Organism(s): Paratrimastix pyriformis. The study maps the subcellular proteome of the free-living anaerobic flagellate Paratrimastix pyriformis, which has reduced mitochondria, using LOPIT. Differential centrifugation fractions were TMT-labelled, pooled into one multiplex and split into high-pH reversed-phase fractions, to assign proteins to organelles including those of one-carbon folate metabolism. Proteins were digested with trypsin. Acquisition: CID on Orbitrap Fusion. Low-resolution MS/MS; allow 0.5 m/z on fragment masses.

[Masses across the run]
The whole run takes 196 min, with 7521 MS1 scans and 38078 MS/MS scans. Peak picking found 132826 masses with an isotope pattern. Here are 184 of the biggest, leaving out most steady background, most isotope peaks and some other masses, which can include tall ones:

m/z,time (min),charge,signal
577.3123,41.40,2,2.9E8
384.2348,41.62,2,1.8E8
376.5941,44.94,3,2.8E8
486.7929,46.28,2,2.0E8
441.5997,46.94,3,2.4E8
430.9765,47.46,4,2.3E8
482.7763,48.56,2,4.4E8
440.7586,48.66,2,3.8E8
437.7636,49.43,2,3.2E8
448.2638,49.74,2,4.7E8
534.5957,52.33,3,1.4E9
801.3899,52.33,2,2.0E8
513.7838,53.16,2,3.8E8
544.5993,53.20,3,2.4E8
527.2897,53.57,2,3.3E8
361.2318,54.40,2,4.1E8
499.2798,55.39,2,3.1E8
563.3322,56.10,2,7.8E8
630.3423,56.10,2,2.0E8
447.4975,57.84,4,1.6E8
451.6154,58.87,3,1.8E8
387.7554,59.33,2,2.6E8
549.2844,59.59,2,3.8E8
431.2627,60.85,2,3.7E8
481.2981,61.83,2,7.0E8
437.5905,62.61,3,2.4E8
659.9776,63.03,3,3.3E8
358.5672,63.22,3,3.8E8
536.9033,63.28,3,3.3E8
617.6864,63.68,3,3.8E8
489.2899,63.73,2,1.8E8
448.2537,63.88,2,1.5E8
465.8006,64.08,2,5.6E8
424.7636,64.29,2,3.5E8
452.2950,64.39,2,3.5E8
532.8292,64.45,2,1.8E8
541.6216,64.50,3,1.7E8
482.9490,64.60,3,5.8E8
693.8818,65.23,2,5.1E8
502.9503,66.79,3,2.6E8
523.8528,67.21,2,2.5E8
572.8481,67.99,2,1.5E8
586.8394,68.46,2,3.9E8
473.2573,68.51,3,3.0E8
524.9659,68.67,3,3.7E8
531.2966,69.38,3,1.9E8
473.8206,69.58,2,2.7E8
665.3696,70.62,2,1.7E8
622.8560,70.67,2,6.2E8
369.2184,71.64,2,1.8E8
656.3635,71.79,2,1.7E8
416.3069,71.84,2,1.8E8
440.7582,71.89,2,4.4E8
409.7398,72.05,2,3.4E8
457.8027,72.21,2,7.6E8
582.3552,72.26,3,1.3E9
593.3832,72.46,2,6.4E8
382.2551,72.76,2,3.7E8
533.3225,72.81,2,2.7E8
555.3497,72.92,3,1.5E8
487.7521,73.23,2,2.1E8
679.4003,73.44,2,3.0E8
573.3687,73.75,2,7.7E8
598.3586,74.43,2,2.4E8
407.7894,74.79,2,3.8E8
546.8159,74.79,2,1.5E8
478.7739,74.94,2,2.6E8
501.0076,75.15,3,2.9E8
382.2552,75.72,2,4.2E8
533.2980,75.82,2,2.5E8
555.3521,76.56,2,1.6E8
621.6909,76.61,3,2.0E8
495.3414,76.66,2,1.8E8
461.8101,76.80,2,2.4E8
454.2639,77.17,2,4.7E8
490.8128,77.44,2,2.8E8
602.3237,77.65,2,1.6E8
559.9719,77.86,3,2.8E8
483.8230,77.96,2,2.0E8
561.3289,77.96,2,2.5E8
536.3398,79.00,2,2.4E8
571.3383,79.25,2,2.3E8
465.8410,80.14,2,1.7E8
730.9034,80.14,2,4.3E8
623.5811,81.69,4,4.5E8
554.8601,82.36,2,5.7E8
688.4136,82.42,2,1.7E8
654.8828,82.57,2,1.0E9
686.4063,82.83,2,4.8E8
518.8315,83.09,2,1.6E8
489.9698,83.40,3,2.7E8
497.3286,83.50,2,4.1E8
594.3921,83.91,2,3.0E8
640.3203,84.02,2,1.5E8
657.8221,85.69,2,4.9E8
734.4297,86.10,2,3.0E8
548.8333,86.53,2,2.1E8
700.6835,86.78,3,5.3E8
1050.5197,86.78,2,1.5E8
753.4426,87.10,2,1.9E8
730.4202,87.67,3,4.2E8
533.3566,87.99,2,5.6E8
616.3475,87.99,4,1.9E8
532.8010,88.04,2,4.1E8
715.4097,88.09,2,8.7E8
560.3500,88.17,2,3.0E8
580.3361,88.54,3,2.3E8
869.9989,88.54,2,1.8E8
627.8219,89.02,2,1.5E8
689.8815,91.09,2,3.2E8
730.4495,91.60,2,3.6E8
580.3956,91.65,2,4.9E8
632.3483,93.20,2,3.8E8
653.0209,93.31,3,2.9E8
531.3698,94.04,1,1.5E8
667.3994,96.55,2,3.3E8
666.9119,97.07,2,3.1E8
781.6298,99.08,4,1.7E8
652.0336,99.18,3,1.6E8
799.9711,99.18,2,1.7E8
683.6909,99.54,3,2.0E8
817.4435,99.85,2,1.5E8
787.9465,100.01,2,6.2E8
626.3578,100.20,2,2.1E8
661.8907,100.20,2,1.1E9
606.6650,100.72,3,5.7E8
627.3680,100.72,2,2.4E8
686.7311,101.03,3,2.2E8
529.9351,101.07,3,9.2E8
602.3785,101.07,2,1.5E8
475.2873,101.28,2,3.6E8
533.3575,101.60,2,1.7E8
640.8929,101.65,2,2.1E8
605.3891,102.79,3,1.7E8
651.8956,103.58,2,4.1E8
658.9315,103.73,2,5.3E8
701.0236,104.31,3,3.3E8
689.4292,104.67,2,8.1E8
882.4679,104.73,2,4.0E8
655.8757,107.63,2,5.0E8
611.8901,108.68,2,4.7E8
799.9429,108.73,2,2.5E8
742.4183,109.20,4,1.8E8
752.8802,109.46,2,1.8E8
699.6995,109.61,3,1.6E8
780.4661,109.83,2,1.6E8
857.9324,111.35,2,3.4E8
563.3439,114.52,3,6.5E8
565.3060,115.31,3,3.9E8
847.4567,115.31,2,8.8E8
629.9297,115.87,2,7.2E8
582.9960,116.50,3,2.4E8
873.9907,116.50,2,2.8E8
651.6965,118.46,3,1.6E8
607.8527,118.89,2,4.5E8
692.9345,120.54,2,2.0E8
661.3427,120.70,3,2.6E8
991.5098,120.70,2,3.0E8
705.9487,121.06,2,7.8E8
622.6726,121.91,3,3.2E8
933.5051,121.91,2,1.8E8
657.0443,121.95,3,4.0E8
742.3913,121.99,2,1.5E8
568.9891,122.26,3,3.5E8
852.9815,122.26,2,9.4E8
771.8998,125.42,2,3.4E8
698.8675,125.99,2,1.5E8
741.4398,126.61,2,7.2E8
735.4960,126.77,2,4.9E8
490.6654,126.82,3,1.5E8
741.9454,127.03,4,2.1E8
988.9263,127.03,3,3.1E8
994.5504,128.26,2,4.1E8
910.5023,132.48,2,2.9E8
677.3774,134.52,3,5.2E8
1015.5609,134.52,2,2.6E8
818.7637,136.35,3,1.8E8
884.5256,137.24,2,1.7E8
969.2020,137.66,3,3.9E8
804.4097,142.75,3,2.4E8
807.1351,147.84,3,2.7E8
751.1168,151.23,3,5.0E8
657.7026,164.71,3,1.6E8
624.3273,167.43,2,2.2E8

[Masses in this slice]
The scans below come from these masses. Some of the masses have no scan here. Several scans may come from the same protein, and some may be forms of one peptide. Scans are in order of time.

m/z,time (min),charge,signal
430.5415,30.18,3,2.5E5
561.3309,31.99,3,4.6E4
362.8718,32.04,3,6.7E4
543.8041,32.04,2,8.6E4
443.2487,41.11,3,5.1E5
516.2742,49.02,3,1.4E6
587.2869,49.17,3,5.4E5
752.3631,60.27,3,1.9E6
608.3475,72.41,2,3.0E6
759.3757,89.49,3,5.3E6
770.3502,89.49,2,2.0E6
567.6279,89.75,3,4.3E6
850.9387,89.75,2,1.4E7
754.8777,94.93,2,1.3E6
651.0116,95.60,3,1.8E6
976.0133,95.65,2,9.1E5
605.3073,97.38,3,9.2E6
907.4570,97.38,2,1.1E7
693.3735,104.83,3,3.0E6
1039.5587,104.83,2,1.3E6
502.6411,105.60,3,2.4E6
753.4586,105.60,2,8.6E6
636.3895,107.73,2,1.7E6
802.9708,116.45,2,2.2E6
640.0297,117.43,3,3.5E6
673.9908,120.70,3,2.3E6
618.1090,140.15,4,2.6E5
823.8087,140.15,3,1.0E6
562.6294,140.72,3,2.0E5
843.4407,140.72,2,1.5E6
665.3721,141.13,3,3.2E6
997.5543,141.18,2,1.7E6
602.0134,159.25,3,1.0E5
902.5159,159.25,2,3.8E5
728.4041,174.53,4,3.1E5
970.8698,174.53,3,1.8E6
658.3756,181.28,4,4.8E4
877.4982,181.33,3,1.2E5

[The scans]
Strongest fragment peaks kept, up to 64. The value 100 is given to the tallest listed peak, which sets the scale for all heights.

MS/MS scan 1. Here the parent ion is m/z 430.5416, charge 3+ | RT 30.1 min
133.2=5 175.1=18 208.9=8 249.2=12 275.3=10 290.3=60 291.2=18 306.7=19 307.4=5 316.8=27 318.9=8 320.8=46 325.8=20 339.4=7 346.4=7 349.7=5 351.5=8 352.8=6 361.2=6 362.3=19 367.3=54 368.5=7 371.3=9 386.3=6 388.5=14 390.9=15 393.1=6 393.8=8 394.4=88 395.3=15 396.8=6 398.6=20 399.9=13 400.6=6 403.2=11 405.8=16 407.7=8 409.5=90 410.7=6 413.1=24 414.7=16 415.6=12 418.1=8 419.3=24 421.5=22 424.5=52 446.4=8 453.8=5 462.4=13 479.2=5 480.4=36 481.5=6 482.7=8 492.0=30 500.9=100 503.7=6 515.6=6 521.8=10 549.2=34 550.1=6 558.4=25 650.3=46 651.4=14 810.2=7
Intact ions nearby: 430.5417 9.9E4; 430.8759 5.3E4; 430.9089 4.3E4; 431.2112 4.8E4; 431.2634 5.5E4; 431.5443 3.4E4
Matches: {"[TMT6plex]-HIC[Carbamidomethyl]TGSDDR": 0.99}
Protein: WDR5-like beta-propeller domain-containing protein (PAPYR_7783, A0ABQ8UG56)
Ions assigned:
| m/z | ion |
|---|---|
| 175.1 | y1 |
| 290.3 | y2 |
| 549.2 | y5 |
| 275.3 | y5 2+ |
| 650.3 | y6 |
| 325.8 | y6 2+ |
| 810.2 | y7 |
| 405.8 | y7 2+ |
| 367.3 | b1 |
| 480.4 | b2 |
| 320.8 | b3 2+ |
| 371.3 | b4 2+ |
| 399.9 | b5 2+ |
| 500.9 | b7 2+ |
| 558.4 | b8 2+ |
| 316.8 | y6-H2O 2+ |
| 362.3 | b4-H2O 2+ |
| 390.9 | b5-H2O 2+ |
| 339.4 | a1 |
| 462.4 | y8 2+ or b2-H2O |
| 492.0 | b7-H2O 2+ or y4 |
| 424.5 | parent-H2O 3+ |
| 481.5 | b2 iso1 |
| 550.1 | y5 iso1 |
| 651.4 | y6 iso1 |

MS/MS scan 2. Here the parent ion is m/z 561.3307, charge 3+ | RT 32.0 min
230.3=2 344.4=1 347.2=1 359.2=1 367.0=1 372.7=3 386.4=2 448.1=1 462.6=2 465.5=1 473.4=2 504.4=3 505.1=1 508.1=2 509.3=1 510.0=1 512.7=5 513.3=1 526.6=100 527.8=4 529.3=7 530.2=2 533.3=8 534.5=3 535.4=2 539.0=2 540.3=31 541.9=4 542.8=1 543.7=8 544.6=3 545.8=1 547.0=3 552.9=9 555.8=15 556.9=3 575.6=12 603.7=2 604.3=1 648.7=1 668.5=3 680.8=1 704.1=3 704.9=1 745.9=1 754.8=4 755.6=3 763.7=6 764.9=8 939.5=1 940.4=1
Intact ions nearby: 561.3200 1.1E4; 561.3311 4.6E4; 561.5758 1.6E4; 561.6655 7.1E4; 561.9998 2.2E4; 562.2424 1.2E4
Matches: {"[TMT6plex]-RK[TMT6plex]PPPDGEATR": 0.80}
Protein: SAGA complex subunit spt3 (PAPYR_5620, A0ABQ8UJQ7), if the peptide is right
Ions assigned:
| m/z | ion |
|---|---|
| 533.3 | y5 |
| 386.4 | b1 |
| 575.6 | b6 2+ |
| 668.5 | b8 2+ |
| 704.1 | b9 2+ |
| 754.8 | b10 2+ |
| 534.5 | y5 iso1 |

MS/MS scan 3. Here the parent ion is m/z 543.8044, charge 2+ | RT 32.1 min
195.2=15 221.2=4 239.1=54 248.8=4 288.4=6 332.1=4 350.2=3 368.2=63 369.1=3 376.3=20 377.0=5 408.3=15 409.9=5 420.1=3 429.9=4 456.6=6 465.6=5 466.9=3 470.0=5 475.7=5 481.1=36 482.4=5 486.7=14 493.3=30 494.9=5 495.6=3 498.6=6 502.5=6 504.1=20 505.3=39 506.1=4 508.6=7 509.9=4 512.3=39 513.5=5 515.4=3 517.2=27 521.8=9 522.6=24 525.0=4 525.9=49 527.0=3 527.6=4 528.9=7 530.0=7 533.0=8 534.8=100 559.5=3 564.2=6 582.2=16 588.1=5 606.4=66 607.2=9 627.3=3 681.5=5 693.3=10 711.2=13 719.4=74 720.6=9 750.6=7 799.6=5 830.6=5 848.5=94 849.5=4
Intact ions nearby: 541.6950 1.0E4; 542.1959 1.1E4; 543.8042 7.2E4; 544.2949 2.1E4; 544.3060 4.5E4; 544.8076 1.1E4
Matches: {"THELTEK[TMT6plex]": 0.99}
Protein: Uncharacterized protein (PAPYR_829, A0ABQ8UW42)
Ions assigned:
| m/z | ion |
|---|---|
| 376.3 | y1 |
| 505.3 | y2 |
| 606.4 | y3 |
| 719.4 | y4 |
| 848.5 | y5 |
| 493.3 | y6 2+ |
| 239.1 | b2 |
| 368.2 | b3 |
| 582.2 | b5 |
| 711.2 | b6 |
| 830.6 | y5-H2O |
| 221.2 | b2-H2O |
| 350.2 | b3-H2O |
| 693.3 | b6-H2O |
| 534.8 | parent-H2O 2+ |
| 369.1 | b3 iso1 |
| 607.2 | y3 iso1 |
| 720.6 | y4 iso1 |
| 849.5 | y5 iso1 |

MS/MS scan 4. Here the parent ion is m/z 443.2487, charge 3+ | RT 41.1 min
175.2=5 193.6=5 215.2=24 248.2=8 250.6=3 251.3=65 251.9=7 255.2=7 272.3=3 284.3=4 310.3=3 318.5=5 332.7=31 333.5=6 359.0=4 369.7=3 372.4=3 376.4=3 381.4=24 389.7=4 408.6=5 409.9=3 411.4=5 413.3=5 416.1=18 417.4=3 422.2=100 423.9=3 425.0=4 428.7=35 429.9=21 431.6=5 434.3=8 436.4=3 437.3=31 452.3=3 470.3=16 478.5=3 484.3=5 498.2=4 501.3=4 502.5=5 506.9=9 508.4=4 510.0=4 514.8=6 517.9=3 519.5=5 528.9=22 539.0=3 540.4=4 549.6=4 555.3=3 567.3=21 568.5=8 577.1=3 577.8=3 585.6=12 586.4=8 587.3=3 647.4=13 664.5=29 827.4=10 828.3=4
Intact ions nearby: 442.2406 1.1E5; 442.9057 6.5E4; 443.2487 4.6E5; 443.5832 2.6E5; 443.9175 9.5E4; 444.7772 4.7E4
Matches: {"[TMT6plex]-RDYPPPTPR": 0.99}
Protein: Leucine rich repeat family protein (PAPYR_1796, A0ABQ8UTL3)
Ions assigned:
| m/z | ion |
|---|---|
| 175.2 | y1 |
| 272.3 | y2 |
| 470.3 | y4 |
| 567.3 | y5 |
| 284.3 | y5 2+ |
| 827.4 | y7 |
| 501.3 | b2 |
| 251.3 | b2 2+ |
| 381.4 | b4 2+ |
| 528.9 | b7 2+ |
| 255.2 | y2-NH3 |
| 484.3 | b2-NH3 |
| 568.5 | b8-H2O 2+ |
| 332.7 | y6 2+ or b3 2+ |
| 647.4 | b3-NH3 or y6-NH3 |
| 664.5 | y6 or b3 |
| 437.3 | parent-H2O 3+ |
| 828.3 | y7 iso1 |

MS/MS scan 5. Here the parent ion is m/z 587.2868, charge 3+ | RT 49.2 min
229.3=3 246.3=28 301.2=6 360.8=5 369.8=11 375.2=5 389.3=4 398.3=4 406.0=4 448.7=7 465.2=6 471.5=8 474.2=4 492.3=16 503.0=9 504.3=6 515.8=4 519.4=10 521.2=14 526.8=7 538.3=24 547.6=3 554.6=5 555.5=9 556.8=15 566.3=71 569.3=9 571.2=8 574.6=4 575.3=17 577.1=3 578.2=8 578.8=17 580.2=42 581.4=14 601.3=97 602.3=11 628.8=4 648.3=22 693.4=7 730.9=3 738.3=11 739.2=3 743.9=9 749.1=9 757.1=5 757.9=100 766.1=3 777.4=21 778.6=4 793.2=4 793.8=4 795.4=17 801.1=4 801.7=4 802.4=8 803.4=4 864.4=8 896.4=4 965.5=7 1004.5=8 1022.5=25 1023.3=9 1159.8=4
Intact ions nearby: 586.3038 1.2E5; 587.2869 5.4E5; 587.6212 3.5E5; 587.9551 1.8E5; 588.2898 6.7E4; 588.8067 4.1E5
Matches: {"[TMT6plex]-AAFEESTGHPEEAR": 0.99}
Protein: Pre-mRNA-processing factor 39 (PAPYR_997, A0ABQ8UTA6)
Ions assigned:
| m/z | ion |
|---|---|
| 246.3 | y2 |
| 375.2 | y3 |
| 504.3 | y4 |
| 601.3 | y5 |
| 738.3 | y6 |
| 369.8 | y6 2+ |
| 795.4 | y7 |
| 398.3 | y7 2+ |
| 896.4 | y8 |
| 448.7 | y8 2+ |
| 492.3 | y9 2+ |
| 556.8 | y10 2+ |
| 301.2 | b1 |
| 519.4 | b3 |
| 648.3 | b4 |
| 777.4 | b5 |
| 864.4 | b6 |
| 965.5 | b7 |
| 1022.5 | b8 |
| 580.2 | b9 2+ |
| 628.8 | b10 2+ |
| 693.4 | b11 2+ |
| 757.9 | b12 2+ |
| 474.2 | b7-H2O 2+ |
| 1004.5 | b8-H2O |
| 503.0 | b8-H2O 2+ |
| 749.1 | b12-H2O 2+ |
| 602.3 | y5 iso1 |
| 739.2 | y6 iso1 |

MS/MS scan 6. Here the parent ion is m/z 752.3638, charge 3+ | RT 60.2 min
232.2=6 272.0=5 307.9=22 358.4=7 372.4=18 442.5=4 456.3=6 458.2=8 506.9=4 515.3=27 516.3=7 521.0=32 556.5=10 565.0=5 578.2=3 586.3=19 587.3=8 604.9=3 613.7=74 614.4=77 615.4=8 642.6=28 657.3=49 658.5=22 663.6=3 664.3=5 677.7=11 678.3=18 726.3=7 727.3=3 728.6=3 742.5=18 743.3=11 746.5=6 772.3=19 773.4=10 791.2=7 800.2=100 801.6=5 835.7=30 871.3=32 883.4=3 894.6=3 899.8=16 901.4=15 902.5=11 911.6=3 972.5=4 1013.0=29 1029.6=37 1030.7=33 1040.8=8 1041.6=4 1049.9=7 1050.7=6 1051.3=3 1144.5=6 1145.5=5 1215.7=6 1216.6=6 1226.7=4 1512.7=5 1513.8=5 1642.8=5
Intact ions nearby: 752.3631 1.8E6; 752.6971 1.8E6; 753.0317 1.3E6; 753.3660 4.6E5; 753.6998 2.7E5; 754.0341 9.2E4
Matches: {"[TMT6plex]-LRDEPAEADGAEDAAGPEGR": 0.99}
Protein: Nuclear pore complex protein (PAPYR_4894, A0ABQ8UQW8)
Ions assigned:
| m/z | ion |
|---|---|
| 232.2 | y2 |
| 458.2 | y4 |
| 586.3 | y6 |
| 657.3 | y7 |
| 772.3 | y8 |
| 901.4 | y9 |
| 972.5 | y10 |
| 1029.6 | y11 |
| 1144.5 | y12 |
| 1512.7 | y16 |
| 614.4 | b3 |
| 307.9 | b3 2+ |
| 372.4 | b4 2+ |
| 911.6 | b6 |
| 456.3 | b6 2+ |
| 521.0 | b7 2+ |
| 556.5 | b8 2+ |
| 1226.7 | b9 |
| 613.7 | b9 2+ |
| 642.6 | b10 2+ |
| 678.3 | b11 2+ |
| 742.5 | b12 2+ |
| 800.2 | b13 2+ |
| 835.7 | b14 2+ |
| 871.3 | b15 2+ |
| 899.8 | b16 2+ |
| 883.4 | y9-H2O |
| 726.3 | b4-NH3 |
| 894.6 | b6-NH3 |
| 515.3 | y5 or y11 2+ |
| 746.5 | parent-H2O 3+ |
| 587.3 | y6 iso1 |
| 615.4 | b3 iso1 |
| 727.3 | b4-NH3 iso1 |
| 773.4 | y8 iso1 |
| 902.5 | y9 iso1 |

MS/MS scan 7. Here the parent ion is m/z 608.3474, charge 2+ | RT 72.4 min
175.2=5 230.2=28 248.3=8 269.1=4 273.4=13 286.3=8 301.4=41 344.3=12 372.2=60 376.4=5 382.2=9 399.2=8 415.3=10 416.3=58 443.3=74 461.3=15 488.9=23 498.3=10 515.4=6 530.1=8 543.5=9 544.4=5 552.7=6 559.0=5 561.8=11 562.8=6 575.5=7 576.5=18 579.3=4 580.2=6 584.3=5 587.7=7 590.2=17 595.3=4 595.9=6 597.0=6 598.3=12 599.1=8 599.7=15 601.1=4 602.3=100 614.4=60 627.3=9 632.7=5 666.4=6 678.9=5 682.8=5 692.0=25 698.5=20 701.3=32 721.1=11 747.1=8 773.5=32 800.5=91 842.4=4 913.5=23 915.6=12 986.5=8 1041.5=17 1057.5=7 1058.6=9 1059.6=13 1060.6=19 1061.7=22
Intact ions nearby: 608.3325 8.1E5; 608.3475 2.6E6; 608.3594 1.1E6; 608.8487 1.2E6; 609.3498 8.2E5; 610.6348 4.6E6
Matches: {"[TMT6plex]-ADADVVLQR": 0.90}
Protein: Uncharacterized protein (PAPYR_8037, A0ABQ8UFK5)
Ions assigned:
| m/z | ion |
|---|---|
| 175.2 | y1 |
| 416.3 | y3 |
| 515.4 | y4 |
| 614.4 | y5 |
| 800.5 | y7 |
| 915.6 | y8 |
| 301.4 | b1 |
| 602.3 | b4 |
| 701.3 | b5 |
| 913.5 | b7 |
| 1041.5 | b8 |
| 498.3 | y4-NH3 |
| 584.3 | b4-H2O |
| 399.2 | y3-NH3 or b2-NH3 |

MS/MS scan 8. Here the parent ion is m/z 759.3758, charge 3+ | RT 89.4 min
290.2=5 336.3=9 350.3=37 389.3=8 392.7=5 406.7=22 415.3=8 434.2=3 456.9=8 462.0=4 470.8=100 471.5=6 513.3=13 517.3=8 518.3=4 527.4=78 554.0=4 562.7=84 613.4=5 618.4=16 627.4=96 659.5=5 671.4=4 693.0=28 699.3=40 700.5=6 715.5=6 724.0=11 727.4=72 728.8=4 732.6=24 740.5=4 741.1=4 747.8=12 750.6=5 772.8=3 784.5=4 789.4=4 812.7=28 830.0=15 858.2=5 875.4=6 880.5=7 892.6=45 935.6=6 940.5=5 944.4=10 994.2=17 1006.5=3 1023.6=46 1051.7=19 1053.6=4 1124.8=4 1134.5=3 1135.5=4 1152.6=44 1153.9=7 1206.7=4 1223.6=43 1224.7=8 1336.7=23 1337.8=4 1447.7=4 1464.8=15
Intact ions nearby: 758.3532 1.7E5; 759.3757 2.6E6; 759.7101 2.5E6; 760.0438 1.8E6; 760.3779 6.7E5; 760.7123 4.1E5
Matches: {"[TMT6plex]-FGQHIQLAEMC[Carbamidomethyl]NTQVDR": 0.99}
Protein: Uncharacterized protein (PAPYR_829, A0ABQ8UW42)
Ions assigned:
| m/z | ion |
|---|---|
| 290.2 | y2 |
| 389.3 | y3 |
| 517.3 | y4 |
| 618.4 | y5 |
| 732.6 | y6 |
| 892.6 | y7 |
| 1023.6 | y8 |
| 1152.6 | y9 |
| 1223.6 | y10 |
| 1336.7 | y11 |
| 1464.8 | y12 |
| 789.4 | y13 2+ |
| 858.2 | y14 2+ |
| 350.3 | b4 2+ |
| 812.7 | b5 |
| 406.7 | b5 2+ |
| 940.5 | b6 |
| 470.8 | b6 2+ |
| 527.4 | b7 2+ |
| 1124.8 | b8 |
| 562.7 | b8 2+ |
| 627.4 | b9 2+ |
| 693.0 | b10 2+ |
| 830.0 | b12 2+ |
| 880.5 | b13 2+ |
| 944.4 | b14 2+ |
| 994.2 | b15 2+ |
| 1051.7 | b16 2+ |
| 715.5 | y6-NH3 |
| 875.4 | y7-NH3 |
| 724.0 | y12-H2O 2+ |
| 554.0 | b8-H2O 2+ |
| 935.6 | b14-H2O 2+ |
| 1224.7 | y10 iso1 |
| 1337.8 | y11 iso1 |

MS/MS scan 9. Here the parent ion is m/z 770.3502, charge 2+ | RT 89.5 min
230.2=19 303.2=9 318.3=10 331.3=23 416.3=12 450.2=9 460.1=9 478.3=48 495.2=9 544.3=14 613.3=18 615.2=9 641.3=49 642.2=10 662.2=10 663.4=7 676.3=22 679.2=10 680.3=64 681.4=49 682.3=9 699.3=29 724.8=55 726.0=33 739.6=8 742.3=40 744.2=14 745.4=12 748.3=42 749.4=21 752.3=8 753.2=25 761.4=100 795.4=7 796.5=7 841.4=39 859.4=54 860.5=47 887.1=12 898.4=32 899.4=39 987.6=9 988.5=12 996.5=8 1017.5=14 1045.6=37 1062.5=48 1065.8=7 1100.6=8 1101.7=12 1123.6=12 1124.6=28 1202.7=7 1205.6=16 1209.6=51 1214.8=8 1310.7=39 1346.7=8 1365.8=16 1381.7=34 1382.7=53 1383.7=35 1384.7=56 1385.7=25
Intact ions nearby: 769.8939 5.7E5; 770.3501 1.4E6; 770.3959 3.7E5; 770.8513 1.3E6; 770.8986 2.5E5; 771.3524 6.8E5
Matches: none found

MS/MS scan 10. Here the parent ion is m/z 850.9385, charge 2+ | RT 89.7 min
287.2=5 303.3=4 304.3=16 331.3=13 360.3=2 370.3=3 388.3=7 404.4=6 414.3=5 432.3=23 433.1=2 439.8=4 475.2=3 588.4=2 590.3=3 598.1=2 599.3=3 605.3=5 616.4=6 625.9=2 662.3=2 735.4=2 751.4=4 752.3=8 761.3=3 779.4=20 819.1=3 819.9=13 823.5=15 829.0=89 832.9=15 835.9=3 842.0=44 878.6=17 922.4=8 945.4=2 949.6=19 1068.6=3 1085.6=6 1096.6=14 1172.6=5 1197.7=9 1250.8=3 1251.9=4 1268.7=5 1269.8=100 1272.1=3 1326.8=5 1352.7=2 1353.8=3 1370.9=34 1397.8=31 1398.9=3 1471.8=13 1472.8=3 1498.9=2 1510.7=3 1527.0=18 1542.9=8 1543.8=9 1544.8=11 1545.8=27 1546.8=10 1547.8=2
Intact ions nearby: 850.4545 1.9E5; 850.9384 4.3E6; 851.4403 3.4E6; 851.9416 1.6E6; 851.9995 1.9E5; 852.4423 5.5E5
Matches: {"[TMT6plex]-TTPSYVAFTAEER": 0.99}
Protein: Uncharacterized protein (PAPYR_829, A0ABQ8UW42)
Ions assigned:
| m/z | ion |
|---|---|
| 304.3 | y2 |
| 605.3 | y5 |
| 752.3 | y6 |
| 823.5 | y7 |
| 922.4 | y8 |
| 1085.6 | y9 |
| 1172.6 | y10 |
| 1269.8 | y11 |
| 1370.9 | y12 |
| 331.3 | b1 |
| 432.3 | b2 |
| 616.4 | b4 |
| 779.4 | b5 |
| 878.6 | b6 |
| 949.6 | b7 |
| 1096.6 | b8 |
| 1197.7 | b9 |
| 1268.7 | b10 |
| 1397.8 | b11 |
| 1527.0 | b12 |
| 287.2 | y2-NH3 |
| 735.4 | y6-NH3 |
| 1352.7 | y12-H2O |
| 1353.8 | y12-NH3 |
| 414.3 | b2-H2O |
| 1250.8 | b10-H2O |
| 303.3 | a1 |
| 404.4 | a2 |
| 751.4 | a5 |
| 1498.9 | a12 |
| 842.0 | parent-H2O 2+ |
| 1398.9 | b11 iso1 |

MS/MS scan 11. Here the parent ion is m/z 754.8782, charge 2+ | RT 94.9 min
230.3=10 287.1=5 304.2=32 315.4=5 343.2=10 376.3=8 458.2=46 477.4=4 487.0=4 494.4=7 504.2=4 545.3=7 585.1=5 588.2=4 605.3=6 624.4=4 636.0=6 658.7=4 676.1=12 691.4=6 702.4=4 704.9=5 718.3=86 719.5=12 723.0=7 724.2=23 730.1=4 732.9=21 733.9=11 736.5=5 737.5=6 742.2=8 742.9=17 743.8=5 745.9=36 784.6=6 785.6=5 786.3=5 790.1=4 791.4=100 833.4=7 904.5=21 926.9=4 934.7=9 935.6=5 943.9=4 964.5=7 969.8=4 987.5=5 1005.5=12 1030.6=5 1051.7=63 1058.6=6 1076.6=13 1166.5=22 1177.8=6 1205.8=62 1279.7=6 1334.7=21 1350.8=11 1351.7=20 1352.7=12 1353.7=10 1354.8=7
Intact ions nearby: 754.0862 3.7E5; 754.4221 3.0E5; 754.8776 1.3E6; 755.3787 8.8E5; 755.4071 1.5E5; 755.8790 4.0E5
Matches: {"[TMT6plex]-LDSMDITAEER": 0.99}
Protein: Leucine rich repeat family protein (PAPYR_1796, A0ABQ8UTL3)
Ions assigned:
| m/z | ion |
|---|---|
| 304.2 | y2 |
| 504.2 | y4 |
| 605.3 | y5 |
| 718.3 | y6 |
| 833.4 | y7 |
| 964.5 | y8 |
| 1051.7 | y9 |
| 1166.5 | y10 |
| 343.2 | b1 |
| 458.2 | b2 |
| 545.3 | b3 |
| 791.4 | b5 |
| 904.5 | b6 |
| 1005.5 | b7 |
| 1076.6 | b8 |
| 1205.8 | b9 |
| 1334.7 | b10 |
| 287.1 | y2-NH3 |
| 987.5 | b7-H2O |
| 1058.6 | b8-H2O |
| 315.4 | a1 |
| 745.9 | parent-H2O 2+ |

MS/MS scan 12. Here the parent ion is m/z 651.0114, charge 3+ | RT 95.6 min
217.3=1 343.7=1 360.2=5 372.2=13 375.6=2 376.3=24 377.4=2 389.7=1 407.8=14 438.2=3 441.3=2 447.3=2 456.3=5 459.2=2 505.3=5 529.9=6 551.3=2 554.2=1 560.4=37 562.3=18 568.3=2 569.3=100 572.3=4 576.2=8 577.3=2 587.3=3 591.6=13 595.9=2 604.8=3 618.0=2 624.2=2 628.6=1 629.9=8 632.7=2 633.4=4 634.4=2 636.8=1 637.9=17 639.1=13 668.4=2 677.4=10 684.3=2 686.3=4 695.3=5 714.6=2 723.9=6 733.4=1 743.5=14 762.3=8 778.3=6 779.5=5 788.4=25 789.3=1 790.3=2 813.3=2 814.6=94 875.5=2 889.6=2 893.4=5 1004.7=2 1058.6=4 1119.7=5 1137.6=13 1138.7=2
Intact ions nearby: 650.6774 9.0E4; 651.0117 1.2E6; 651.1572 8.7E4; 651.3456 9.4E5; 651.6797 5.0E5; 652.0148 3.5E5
Matches: {"[TMT6plex]-AASLGGGAPFDTDGEK[TMT6plex]": 0.99}
Protein: Nuclear pore complex protein (PAPYR_4894, A0ABQ8UQW8)
Ions assigned:
| m/z | ion |
|---|---|
| 376.3 | y1 |
| 505.3 | y2 |
| 562.3 | y3 |
| 677.4 | y4 |
| 778.3 | y5 |
| 893.4 | y6 |
| 1137.6 | y8 |
| 569.3 | y8 2+ |
| 604.8 | y9 2+ |
| 633.4 | y10 2+ |
| 372.2 | b2 |
| 572.3 | b4 |
| 743.5 | b7 |
| 814.6 | b8 |
| 407.8 | b8 2+ |
| 456.3 | b9 2+ |
| 1058.6 | b10 |
| 529.9 | b10 2+ |
| 587.3 | b11 2+ |
| 637.9 | b12 2+ |
| 695.3 | b13 2+ |
| 723.9 | b14 2+ |
| 788.4 | b15 2+ |
| 875.5 | y6-H2O |
| 560.4 | y8-H2O 2+ |
| 595.9 | y9-H2O 2+ |
| 668.4 | b6-H2O |
| 377.4 | y1 iso1 |
| 1138.7 | y8 iso1 |

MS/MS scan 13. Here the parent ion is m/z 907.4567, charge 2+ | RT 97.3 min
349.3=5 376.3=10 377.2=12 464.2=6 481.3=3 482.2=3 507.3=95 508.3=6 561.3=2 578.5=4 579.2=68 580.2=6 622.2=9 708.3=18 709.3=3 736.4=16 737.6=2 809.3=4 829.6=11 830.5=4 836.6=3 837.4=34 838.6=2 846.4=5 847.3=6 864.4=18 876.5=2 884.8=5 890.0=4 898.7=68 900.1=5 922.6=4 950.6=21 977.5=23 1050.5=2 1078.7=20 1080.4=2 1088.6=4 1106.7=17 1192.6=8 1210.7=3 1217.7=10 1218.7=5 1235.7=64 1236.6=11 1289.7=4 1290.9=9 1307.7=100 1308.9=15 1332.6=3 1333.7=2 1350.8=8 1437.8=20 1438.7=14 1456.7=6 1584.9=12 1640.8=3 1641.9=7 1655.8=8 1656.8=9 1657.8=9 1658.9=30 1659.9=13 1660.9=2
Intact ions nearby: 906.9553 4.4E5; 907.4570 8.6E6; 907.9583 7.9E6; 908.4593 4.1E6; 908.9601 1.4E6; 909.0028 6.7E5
Matches: {"[TMT6plex]-FSDEELQNDMK[TMT6plex]": 0.99}
Protein: Uncharacterized protein (PAPYR_829, A0ABQ8UW42)
Ions assigned:
| m/z | ion |
|---|---|
| 376.3 | y1 |
| 507.3 | y2 |
| 622.2 | y3 |
| 736.4 | y4 |
| 864.4 | y5 |
| 977.5 | y6 |
| 1106.7 | y7 |
| 1235.7 | y8 |
| 1350.8 | y9 |
| 1437.8 | y10 |
| 377.2 | b1 |
| 464.2 | b2 |
| 579.2 | b3 |
| 708.3 | b4 |
| 837.4 | b5 |
| 950.6 | b6 |
| 1078.7 | b7 |
| 1192.6 | b8 |
| 1307.7 | b9 |
| 846.4 | y5-H2O |
| 847.3 | y5-NH3 |
| 1088.6 | y7-H2O |
| 1217.7 | y8-H2O |
| 1332.6 | y9-H2O |
| 561.3 | b3-H2O |
| 1289.7 | b9-H2O |
| 349.3 | a1 |
| 809.3 | a5 |
| 922.6 | a6 |
| 1050.5 | a7 |
| 898.7 | parent-H2O 2+ |
| 508.3 | y2 iso1 |
| 580.2 | b3 iso1 |
| 709.3 | b4 iso1 |
| 737.6 | y4 iso1 |
| 1236.6 | y8 iso1 |
| 1308.9 | b9 iso1 |

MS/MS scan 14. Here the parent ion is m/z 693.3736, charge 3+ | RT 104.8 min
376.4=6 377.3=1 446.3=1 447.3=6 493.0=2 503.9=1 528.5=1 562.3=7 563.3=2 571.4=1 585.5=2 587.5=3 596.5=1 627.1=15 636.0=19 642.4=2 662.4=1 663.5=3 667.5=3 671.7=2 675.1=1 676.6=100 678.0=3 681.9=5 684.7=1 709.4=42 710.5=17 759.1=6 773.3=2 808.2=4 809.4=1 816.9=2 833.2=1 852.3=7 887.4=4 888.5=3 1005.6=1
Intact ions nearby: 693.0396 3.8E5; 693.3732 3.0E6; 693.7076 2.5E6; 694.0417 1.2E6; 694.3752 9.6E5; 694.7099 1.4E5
Matches: {"[TMT6plex]-NQVAMNPANTVFDAK[TMT6plex]": 0.99}
Protein: Uncharacterized protein (PAPYR_829, A0ABQ8UW42)
Ions assigned:
| m/z | ion |
|---|---|
| 376.4 | y1 |
| 447.3 | y2 |
| 562.3 | y3 |
| 709.4 | y4 |
| 887.4 | b6 |
| 585.5 | b9 2+ |
| 636.0 | b10 2+ |
| 759.1 | b12 2+ |
| 627.1 | b10-H2O 2+ |
| 676.6 | b11-H2O 2+ |
| 377.3 | y1 iso1 |
| 563.3 | y3 iso1 |
| 710.5 | y4 iso1 |

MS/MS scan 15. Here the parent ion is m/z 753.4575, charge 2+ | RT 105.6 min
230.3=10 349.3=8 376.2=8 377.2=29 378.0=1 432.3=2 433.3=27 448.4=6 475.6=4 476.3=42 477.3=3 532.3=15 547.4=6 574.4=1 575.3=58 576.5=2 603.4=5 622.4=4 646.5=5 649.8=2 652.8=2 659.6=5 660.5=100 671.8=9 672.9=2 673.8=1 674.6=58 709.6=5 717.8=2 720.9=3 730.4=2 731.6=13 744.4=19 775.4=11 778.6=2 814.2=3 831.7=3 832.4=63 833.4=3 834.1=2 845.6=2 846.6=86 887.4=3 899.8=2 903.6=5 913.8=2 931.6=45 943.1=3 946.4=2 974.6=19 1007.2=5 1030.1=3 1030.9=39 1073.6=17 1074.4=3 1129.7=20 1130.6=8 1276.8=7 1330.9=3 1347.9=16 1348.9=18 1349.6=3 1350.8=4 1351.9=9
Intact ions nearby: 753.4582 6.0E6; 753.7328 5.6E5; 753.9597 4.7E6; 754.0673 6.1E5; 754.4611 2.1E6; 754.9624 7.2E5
Matches: {"[TMT6plex]-FVVVGDGAVGK[TMT6plex]": 0.99}
Protein: Rho family small GTPase (PAPYR_1929, A0ABQ8URM4)
Ions assigned:
| m/z | ion |
|---|---|
| 376.2 | y1 |
| 433.3 | y2 |
| 532.3 | y3 |
| 603.4 | y4 |
| 660.5 | y5 |
| 775.4 | y6 |
| 832.4 | y7 |
| 931.6 | y8 |
| 1030.9 | y9 |
| 1129.7 | y10 |
| 377.2 | b1 |
| 476.3 | b2 |
| 575.3 | b3 |
| 674.6 | b4 |
| 731.6 | b5 |
| 846.6 | b6 |
| 903.6 | b7 |
| 974.6 | b8 |
| 1073.6 | b9 |
| 349.3 | a1 |
| 448.4 | a2 |
| 547.4 | a3 |
| 646.5 | a4 |
| 744.4 | parent-H2O 2+ |
| 477.3 | b2 iso1 |
| 576.5 | b3 iso1 |
| 833.4 | y7 iso1 |

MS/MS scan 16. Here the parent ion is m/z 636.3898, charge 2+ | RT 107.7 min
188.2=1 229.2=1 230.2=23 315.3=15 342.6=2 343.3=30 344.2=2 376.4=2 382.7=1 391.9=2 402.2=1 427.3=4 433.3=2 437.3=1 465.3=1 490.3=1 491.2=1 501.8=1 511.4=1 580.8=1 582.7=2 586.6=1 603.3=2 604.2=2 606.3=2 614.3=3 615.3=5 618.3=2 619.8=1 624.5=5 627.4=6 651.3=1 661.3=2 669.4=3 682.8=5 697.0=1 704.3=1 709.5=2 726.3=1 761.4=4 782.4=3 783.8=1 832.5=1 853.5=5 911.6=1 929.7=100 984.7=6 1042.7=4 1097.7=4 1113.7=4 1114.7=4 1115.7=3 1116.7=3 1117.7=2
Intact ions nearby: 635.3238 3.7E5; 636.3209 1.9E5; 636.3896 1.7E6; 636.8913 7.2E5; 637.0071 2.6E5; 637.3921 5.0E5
Matches: {"[TMT6plex]-LPAGTIAMIR": 0.99}
Protein: Nuclear pore complex protein (PAPYR_4894, A0ABQ8UQW8)
Ions assigned:
| m/z | ion |
|---|---|
| 603.3 | y5 |
| 761.4 | y7 |
| 929.7 | y9 |
| 343.3 | b1 |
| 669.4 | b5 |
| 782.4 | b6 |
| 853.5 | b7 |
| 984.7 | b8 |
| 1097.7 | b9 |
| 315.3 | a1 |
| 627.4 | parent-H2O 2+ |

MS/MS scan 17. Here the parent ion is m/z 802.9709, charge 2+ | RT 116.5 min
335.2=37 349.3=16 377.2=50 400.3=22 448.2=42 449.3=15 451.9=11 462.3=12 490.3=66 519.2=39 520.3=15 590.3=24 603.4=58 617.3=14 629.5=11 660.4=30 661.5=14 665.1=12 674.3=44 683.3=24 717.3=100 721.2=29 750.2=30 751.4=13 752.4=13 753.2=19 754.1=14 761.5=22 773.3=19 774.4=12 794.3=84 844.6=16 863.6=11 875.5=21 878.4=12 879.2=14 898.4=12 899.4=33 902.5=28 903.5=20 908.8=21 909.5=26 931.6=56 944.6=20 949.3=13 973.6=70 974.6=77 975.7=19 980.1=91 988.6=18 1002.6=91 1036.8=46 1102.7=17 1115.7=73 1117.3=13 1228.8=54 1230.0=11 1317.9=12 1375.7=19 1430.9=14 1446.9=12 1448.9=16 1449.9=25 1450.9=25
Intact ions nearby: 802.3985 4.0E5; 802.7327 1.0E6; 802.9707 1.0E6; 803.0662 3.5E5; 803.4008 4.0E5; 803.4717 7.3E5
Matches: {"[TMT6plex]-FLLASNLNSQIR": 0.99}
Protein: WDR5-like beta-propeller domain-containing protein (PAPYR_7783, A0ABQ8UG56)
Ions assigned:
| m/z | ion |
|---|---|
| 617.3 | y5 |
| 844.6 | y7 |
| 931.6 | y8 |
| 1002.6 | y9 |
| 1115.7 | y10 |
| 1228.8 | y11 |
| 377.2 | b1 |
| 490.3 | b2 |
| 603.4 | b3 |
| 674.3 | b4 |
| 761.5 | b5 |
| 875.5 | b6 |
| 988.6 | b7 |
| 1102.7 | b8 |
| 1317.9 | b10 |
| 1430.9 | b11 |
| 349.3 | a1 |
| 462.3 | a2 |
| 794.3 | parent-H2O 2+ |
| 1230.0 | y11 iso1 |

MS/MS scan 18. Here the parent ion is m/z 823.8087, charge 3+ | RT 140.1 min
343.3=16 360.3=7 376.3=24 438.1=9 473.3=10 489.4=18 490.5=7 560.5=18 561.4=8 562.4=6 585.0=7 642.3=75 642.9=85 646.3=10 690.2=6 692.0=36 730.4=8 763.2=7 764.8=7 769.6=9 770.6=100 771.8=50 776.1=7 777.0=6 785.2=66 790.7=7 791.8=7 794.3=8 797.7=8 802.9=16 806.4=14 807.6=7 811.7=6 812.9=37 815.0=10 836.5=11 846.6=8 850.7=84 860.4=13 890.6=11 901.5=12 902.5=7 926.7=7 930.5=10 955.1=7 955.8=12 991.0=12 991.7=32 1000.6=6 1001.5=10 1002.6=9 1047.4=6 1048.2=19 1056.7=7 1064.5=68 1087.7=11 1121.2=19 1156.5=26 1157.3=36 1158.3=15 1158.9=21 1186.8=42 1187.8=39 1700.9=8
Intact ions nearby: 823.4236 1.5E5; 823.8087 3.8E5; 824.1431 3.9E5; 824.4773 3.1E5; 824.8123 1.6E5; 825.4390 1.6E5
Matches: {"[TMT6plex]-IFAERPPQDVWMPIALK[TMT6plex]": 0.99}
Protein: Uncharacterized protein (PAPYR_829, A0ABQ8UW42)
Ions assigned:
| m/z | ion |
|---|---|
| 376.3 | y1 |
| 489.4 | y2 |
| 560.5 | y3 |
| 770.6 | y5 |
| 901.5 | y6 |
| 1087.7 | y7 |
| 1186.8 | y8 |
| 812.9 | y12 2+ |
| 955.1 | y14 2+ |
| 1064.5 | y16 2+ |
| 343.3 | b1 |
| 846.6 | b5 |
| 642.3 | b9 2+ |
| 692.0 | b10 2+ |
| 785.2 | b11 2+ |
| 850.7 | b12 2+ |
| 955.8 | b14 2+ |
| 473.3 | b2-NH3 |
| 926.7 | b6-NH3 |
| 776.1 | b11-H2O 2+ |
| 991.0 | b15 2+ or y15 2+ |
| 771.8 | y5 iso1 |
| 902.5 | y6 iso1 |
| 1187.8 | y8 iso1 |

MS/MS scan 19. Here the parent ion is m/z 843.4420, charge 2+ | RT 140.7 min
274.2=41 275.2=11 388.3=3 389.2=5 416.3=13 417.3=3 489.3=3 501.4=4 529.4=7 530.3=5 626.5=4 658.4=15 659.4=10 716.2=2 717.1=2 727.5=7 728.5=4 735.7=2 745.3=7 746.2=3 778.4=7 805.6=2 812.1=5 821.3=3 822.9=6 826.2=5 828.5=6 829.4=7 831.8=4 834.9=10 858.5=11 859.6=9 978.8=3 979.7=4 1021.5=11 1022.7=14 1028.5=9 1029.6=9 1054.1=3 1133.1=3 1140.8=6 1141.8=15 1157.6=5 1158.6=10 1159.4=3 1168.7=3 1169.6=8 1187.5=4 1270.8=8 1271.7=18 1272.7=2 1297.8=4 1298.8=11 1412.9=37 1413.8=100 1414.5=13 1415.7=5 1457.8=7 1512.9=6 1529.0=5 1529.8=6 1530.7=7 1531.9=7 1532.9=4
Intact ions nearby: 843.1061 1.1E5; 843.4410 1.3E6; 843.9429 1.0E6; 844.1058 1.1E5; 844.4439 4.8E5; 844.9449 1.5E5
Matches: {"[TMT6plex]-WLESIYFEDVR": 0.99}
Protein: Nuclear pore complex protein (PAPYR_4894, A0ABQ8UQW8)
Ions assigned:
| m/z | ion |
|---|---|
| 274.2 | y2 |
| 389.2 | y3 |
| 1028.5 | y8 |
| 1157.6 | y9 |
| 416.3 | b1 |
| 529.4 | b2 |
| 658.4 | b3 |
| 745.3 | b4 |
| 858.5 | b5 |
| 1021.5 | b6 |
| 1168.7 | b7 |
| 1297.8 | b8 |
| 1412.9 | b9 |
| 727.5 | b4-H2O |
| 388.3 | a1 |
| 501.4 | a2 |
| 417.3 | b1 iso1 |
| 746.2 | b4 iso1 |

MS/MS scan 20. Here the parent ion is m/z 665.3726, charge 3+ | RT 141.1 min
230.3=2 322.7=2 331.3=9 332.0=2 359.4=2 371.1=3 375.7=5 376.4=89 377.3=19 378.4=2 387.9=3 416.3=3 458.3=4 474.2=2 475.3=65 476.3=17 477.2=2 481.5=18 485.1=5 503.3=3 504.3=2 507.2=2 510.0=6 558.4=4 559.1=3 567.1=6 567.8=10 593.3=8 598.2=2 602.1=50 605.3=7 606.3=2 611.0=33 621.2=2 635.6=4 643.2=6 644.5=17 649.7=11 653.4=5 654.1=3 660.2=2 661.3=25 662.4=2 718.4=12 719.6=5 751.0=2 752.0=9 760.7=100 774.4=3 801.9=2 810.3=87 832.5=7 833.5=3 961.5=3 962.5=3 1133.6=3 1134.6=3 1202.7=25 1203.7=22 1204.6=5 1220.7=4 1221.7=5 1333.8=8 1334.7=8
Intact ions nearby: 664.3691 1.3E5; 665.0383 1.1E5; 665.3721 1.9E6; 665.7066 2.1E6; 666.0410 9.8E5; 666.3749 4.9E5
Matches: {"[TMT6plex]-DIFLNEGDSIWVK[TMT6plex]": 0.99}
Protein: Uncharacterized protein (PAPYR_829, A0ABQ8UW42)
Ions assigned:
| m/z | ion |
|---|---|
| 376.4 | y1 |
| 475.3 | y2 |
| 661.3 | y3 |
| 331.3 | y3 2+ |
| 774.4 | y4 |
| 387.9 | y4 2+ |
| 605.3 | b3 |
| 718.4 | b4 |
| 832.5 | b5 |
| 961.5 | b6 |
| 481.5 | b6 2+ |
| 1133.6 | b8 |
| 567.8 | b8 2+ |
| 1220.7 | b9 |
| 611.0 | b9 2+ |
| 1333.8 | b10 |
| 760.7 | b11 2+ |
| 810.3 | b12 2+ |
| 558.4 | b8-H2O 2+ |
| 602.1 | b9-H2O 2+ |
| 377.3 | y1 iso1 |
| 476.3 | y2 iso1 |
| 606.3 | b3 iso1 |
| 662.4 | y3 iso1 |
| 719.6 | b4 iso1 |
| 833.5 | b5 iso1 |
| 1334.7 | b10 iso1 |

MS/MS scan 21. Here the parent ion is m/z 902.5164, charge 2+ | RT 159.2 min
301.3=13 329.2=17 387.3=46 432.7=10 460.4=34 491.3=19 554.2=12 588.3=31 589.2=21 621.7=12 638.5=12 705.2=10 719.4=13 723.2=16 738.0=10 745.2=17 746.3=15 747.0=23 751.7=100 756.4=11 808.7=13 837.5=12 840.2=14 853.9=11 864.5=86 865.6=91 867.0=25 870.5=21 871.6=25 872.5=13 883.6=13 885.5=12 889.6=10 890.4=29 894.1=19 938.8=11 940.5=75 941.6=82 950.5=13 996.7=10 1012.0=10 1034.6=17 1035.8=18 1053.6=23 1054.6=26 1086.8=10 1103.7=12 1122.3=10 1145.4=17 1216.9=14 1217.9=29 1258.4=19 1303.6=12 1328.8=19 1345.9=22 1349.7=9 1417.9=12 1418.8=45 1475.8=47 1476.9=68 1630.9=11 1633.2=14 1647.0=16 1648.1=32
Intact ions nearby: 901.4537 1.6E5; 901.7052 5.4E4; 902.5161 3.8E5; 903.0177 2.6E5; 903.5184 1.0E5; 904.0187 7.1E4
Matches: {"[TMT6plex]-VMQYIPVIEDIVR": 0.99}
Protein: Uncharacterized protein (PAPYR_829, A0ABQ8UW42)
Ions assigned:
| m/z | ion |
|---|---|
| 387.3 | y3 |
| 940.5 | y8 |
| 1053.6 | y9 |
| 1475.8 | y12 |
| 329.2 | b1 |
| 460.4 | b2 |
| 588.3 | b3 |
| 864.5 | b5 |
| 1417.9 | b10 |
| 301.3 | a1 |

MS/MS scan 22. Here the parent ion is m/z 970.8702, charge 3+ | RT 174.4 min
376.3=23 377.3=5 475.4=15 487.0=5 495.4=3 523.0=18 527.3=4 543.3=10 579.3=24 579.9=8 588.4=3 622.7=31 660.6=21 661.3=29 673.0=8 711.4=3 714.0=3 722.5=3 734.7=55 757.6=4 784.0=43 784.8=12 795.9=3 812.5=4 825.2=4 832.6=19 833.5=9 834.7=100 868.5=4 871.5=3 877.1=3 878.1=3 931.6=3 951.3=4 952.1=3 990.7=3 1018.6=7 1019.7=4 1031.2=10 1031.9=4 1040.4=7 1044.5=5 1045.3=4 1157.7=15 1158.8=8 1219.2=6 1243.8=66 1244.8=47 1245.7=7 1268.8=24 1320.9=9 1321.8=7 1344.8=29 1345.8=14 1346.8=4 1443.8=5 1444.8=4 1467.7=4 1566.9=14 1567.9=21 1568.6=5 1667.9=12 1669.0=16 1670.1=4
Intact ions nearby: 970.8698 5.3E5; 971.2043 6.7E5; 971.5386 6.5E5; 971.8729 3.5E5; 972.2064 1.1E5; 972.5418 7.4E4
Matches: {"[TMT6plex]-EALPAFDAIYFVTPQSVDEIVK[TMT6plex]": 0.99}
Protein: Uncharacterized protein (PAPYR_829, A0ABQ8UW42)
Ions assigned:
| m/z | ion |
|---|---|
| 376.3 | y1 |
| 475.4 | y2 |
| 588.4 | y3 |
| 832.6 | y5 |
| 931.6 | y6 |
| 1243.8 | y9 |
| 622.7 | y9 2+ |
| 1344.8 | y10 |
| 673.0 | y10 2+ |
| 1443.8 | y11 |
| 722.5 | y11 2+ |
| 795.9 | y12 2+ |
| 543.3 | b3 |
| 711.4 | b5 |
| 1044.5 | b8 |
| 523.0 | b8 2+ |
| 1157.7 | b9 |
| 1320.9 | b10 |
| 1467.7 | b11 |
| 734.7 | b11 2+ |
| 1566.9 | b12 |
| 784.0 | b12 2+ |
| 1667.9 | b13 |
| 834.7 | b13 2+ |
| 990.7 | b16 2+ |
| 1031.2 | b17-H2O 2+ |
| 377.3 | y1 iso1 |
| 833.5 | y5 iso1 |
| 1045.3 | b8 iso1 |
| 1158.8 | b9 iso1 |
| 1244.8 | y9 iso1 |
| 1321.8 | b10 iso1 |
| 1345.8 | y10 iso1 |
| 1444.8 | y11 iso1 |
| 1669.0 | b13 iso1 |

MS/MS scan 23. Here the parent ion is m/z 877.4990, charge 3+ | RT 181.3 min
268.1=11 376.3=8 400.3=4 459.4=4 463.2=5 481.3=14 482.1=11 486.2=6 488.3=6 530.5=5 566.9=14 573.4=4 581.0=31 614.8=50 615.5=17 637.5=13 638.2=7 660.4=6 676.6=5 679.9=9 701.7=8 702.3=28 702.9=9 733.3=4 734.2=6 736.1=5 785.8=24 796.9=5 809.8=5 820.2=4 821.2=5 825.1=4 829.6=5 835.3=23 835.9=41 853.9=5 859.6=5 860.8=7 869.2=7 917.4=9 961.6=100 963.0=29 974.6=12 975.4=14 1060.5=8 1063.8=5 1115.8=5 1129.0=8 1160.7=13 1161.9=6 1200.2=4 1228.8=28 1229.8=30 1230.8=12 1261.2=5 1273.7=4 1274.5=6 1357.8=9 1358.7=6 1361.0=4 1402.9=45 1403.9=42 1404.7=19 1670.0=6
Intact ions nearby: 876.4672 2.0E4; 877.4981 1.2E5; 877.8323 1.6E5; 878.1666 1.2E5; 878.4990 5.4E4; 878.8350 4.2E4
Matches: {"[TMT6plex]-GLYGLLAGWLEPAVPLC[Carbamidomethyl]QSK[TMT6plex]": 0.99}
Protein: Nuclear pore complex protein (PAPYR_4894, A0ABQ8UQW8)
Ions assigned:
| m/z | ion |
|---|---|
| 376.3 | y1 |
| 463.2 | y2 |
| 961.6 | y6 |
| 481.3 | y6 2+ |
| 1060.5 | y7 |
| 1228.8 | y9 |
| 614.8 | y9 2+ |
| 1357.8 | y10 |
| 736.1 | y11 2+ |
| 400.3 | b2 |
| 917.4 | b7 |
| 974.6 | b8 |
| 1160.7 | b9 |
| 581.0 | b9 2+ |
| 1273.7 | b10 |
| 637.5 | b10 2+ |
| 1402.9 | b11 |
| 702.3 | b11 2+ |
| 785.8 | b13 2+ |
| 1670.0 | b14 |
| 835.9 | b14 2+ |
| 573.4 | y3-H2O |
| 820.2 | y12-H2O 2+ |
| 1161.9 | b9 iso1 |
| 1358.7 | y10 iso1 |
| 1403.9 | b11 iso1 |

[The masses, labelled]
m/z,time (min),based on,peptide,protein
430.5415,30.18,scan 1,[TMT6plex]-HIC[Carbamidomethyl]TGSDDR,WDR5-like beta-propeller domain-containing protein (A0ABQ8UG56)
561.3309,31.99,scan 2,[TMT6plex]-RK[TMT6plex]PPPDGEATR (uncertain),"SAGA complex subunit spt3 (A0ABQ8UJQ7), if the peptide is right"
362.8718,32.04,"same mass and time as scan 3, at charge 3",THELTEK[TMT6plex],Uncharacterized protein (A0ABQ8UW42)
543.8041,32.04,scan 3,THELTEK[TMT6plex],Uncharacterized protein (A0ABQ8UW42)
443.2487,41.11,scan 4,[TMT6plex]-RDYPPPTPR,Leucine rich repeat family protein (A0ABQ8UTL3)
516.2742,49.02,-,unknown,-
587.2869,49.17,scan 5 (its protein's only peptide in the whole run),[TMT6plex]-AAFEESTGHPEEAR,Pre-mRNA-processing factor 39 (A0ABQ8UTA6) (rests on one peptide)
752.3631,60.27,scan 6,[TMT6plex]-LRDEPAEADGAEDAAGPEGR,Nuclear pore complex protein (A0ABQ8UQW8)
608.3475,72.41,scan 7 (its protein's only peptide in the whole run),[TMT6plex]-ADADVVLQR,Uncharacterized protein (A0ABQ8UFK5) (rests on one peptide)
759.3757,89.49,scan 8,[TMT6plex]-FGQHIQLAEMC[Carbamidomethyl]NTQVDR,Uncharacterized protein (A0ABQ8UW42)
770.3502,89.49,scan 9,unknown,-
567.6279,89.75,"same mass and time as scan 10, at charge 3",[TMT6plex]-TTPSYVAFTAEER,Uncharacterized protein (A0ABQ8UW42)
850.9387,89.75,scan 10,[TMT6plex]-TTPSYVAFTAEER,Uncharacterized protein (A0ABQ8UW42)
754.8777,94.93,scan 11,[TMT6plex]-LDSMDITAEER,Leucine rich repeat family protein (A0ABQ8UTL3)
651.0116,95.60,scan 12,[TMT6plex]-AASLGGGAPFDTDGEK[TMT6plex],Nuclear pore complex protein (A0ABQ8UQW8)
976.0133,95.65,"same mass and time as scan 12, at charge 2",[TMT6plex]-AASLGGGAPFDTDGEK[TMT6plex],Nuclear pore complex protein (A0ABQ8UQW8)
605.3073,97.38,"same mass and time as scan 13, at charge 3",[TMT6plex]-FSDEELQNDMK[TMT6plex],Uncharacterized protein (A0ABQ8UW42)
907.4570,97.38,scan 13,[TMT6plex]-FSDEELQNDMK[TMT6plex],Uncharacterized protein (A0ABQ8UW42)
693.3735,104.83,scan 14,[TMT6plex]-NQVAMNPANTVFDAK[TMT6plex],Uncharacterized protein (A0ABQ8UW42)
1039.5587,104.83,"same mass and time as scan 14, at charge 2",[TMT6plex]-NQVAMNPANTVFDAK[TMT6plex],Uncharacterized protein (A0ABQ8UW42)
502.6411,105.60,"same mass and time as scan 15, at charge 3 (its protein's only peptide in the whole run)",[TMT6plex]-FVVVGDGAVGK[TMT6plex],Rho family small GTPase (A0ABQ8URM4) (rests on one peptide)
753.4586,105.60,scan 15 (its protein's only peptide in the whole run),[TMT6plex]-FVVVGDGAVGK[TMT6plex],Rho family small GTPase (A0ABQ8URM4) (rests on one peptide)
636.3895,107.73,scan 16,[TMT6plex]-LPAGTIAMIR,Nuclear pore complex protein (A0ABQ8UQW8)
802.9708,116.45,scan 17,[TMT6plex]-FLLASNLNSQIR,WDR5-like beta-propeller domain-containing protein (A0ABQ8UG56)
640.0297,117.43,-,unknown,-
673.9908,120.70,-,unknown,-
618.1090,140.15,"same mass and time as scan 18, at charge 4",[TMT6plex]-IFAERPPQDVWMPIALK[TMT6plex],Uncharacterized protein (A0ABQ8UW42)
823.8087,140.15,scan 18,[TMT6plex]-IFAERPPQDVWMPIALK[TMT6plex],Uncharacterized protein (A0ABQ8UW42)
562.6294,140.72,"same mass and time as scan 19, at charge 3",[TMT6plex]-WLESIYFEDVR,Nuclear pore complex protein (A0ABQ8UQW8)
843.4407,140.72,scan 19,[TMT6plex]-WLESIYFEDVR,Nuclear pore complex protein (A0ABQ8UQW8)
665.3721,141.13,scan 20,[TMT6plex]-DIFLNEGDSIWVK[TMT6plex],Uncharacterized protein (A0ABQ8UW42)
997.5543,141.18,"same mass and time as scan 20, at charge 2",[TMT6plex]-DIFLNEGDSIWVK[TMT6plex],Uncharacterized protein (A0ABQ8UW42)
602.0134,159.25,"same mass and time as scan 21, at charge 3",[TMT6plex]-VMQYIPVIEDIVR,Uncharacterized protein (A0ABQ8UW42)
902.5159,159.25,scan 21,[TMT6plex]-VMQYIPVIEDIVR,Uncharacterized protein (A0ABQ8UW42)
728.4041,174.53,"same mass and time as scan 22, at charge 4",[TMT6plex]-EALPAFDAIYFVTPQSVDEIVK[TMT6plex],Uncharacterized protein (A0ABQ8UW42)
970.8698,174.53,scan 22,[TMT6plex]-EALPAFDAIYFVTPQSVDEIVK[TMT6plex],Uncharacterized protein (A0ABQ8UW42)
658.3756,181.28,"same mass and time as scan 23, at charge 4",[TMT6plex]-GLYGLLAGWLEPAVPLC[Carbamidomethyl]QSK[TMT6plex],Nuclear pore complex protein (A0ABQ8UQW8)
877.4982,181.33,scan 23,[TMT6plex]-GLYGLLAGWLEPAVPLC[Carbamidomethyl]QSK[TMT6plex],Nuclear pore complex protein (A0ABQ8UQW8)

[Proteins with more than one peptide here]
- Scans 1 and 17: 2 peptides of WDR5-like beta-propeller domain-containing protein (PAPYR_7783, A0ABQ8UG56). These scans cover residues 68-76 and 196-207 of its 612 residues.
- Scans 3, 8, 10, 13, 14, 18, 20, 21 and 22: 9 peptides of Uncharacterized protein (PAPYR_829, A0ABQ8UW42). These scans cover residues 103-109, 122-143, 226-242, 347-359, 418-434, 552-564, 721-733, 741-755 and 762-772 of its 898 residues.
- Scans 4 and 11: 2 peptides of Leucine rich repeat family protein (PAPYR_1796, A0ABQ8UTL3). These scans cover residues 125-135 and 334-342 of its 427 residues.
- Scans 6, 12, 16, 19 and 23: 5 peptides of Nuclear pore complex protein (PAPYR_4894, A0ABQ8UQW8). These scans cover residues 67-77, 166-181, 209-228, 258-277 and 510-519 of its 716 residues.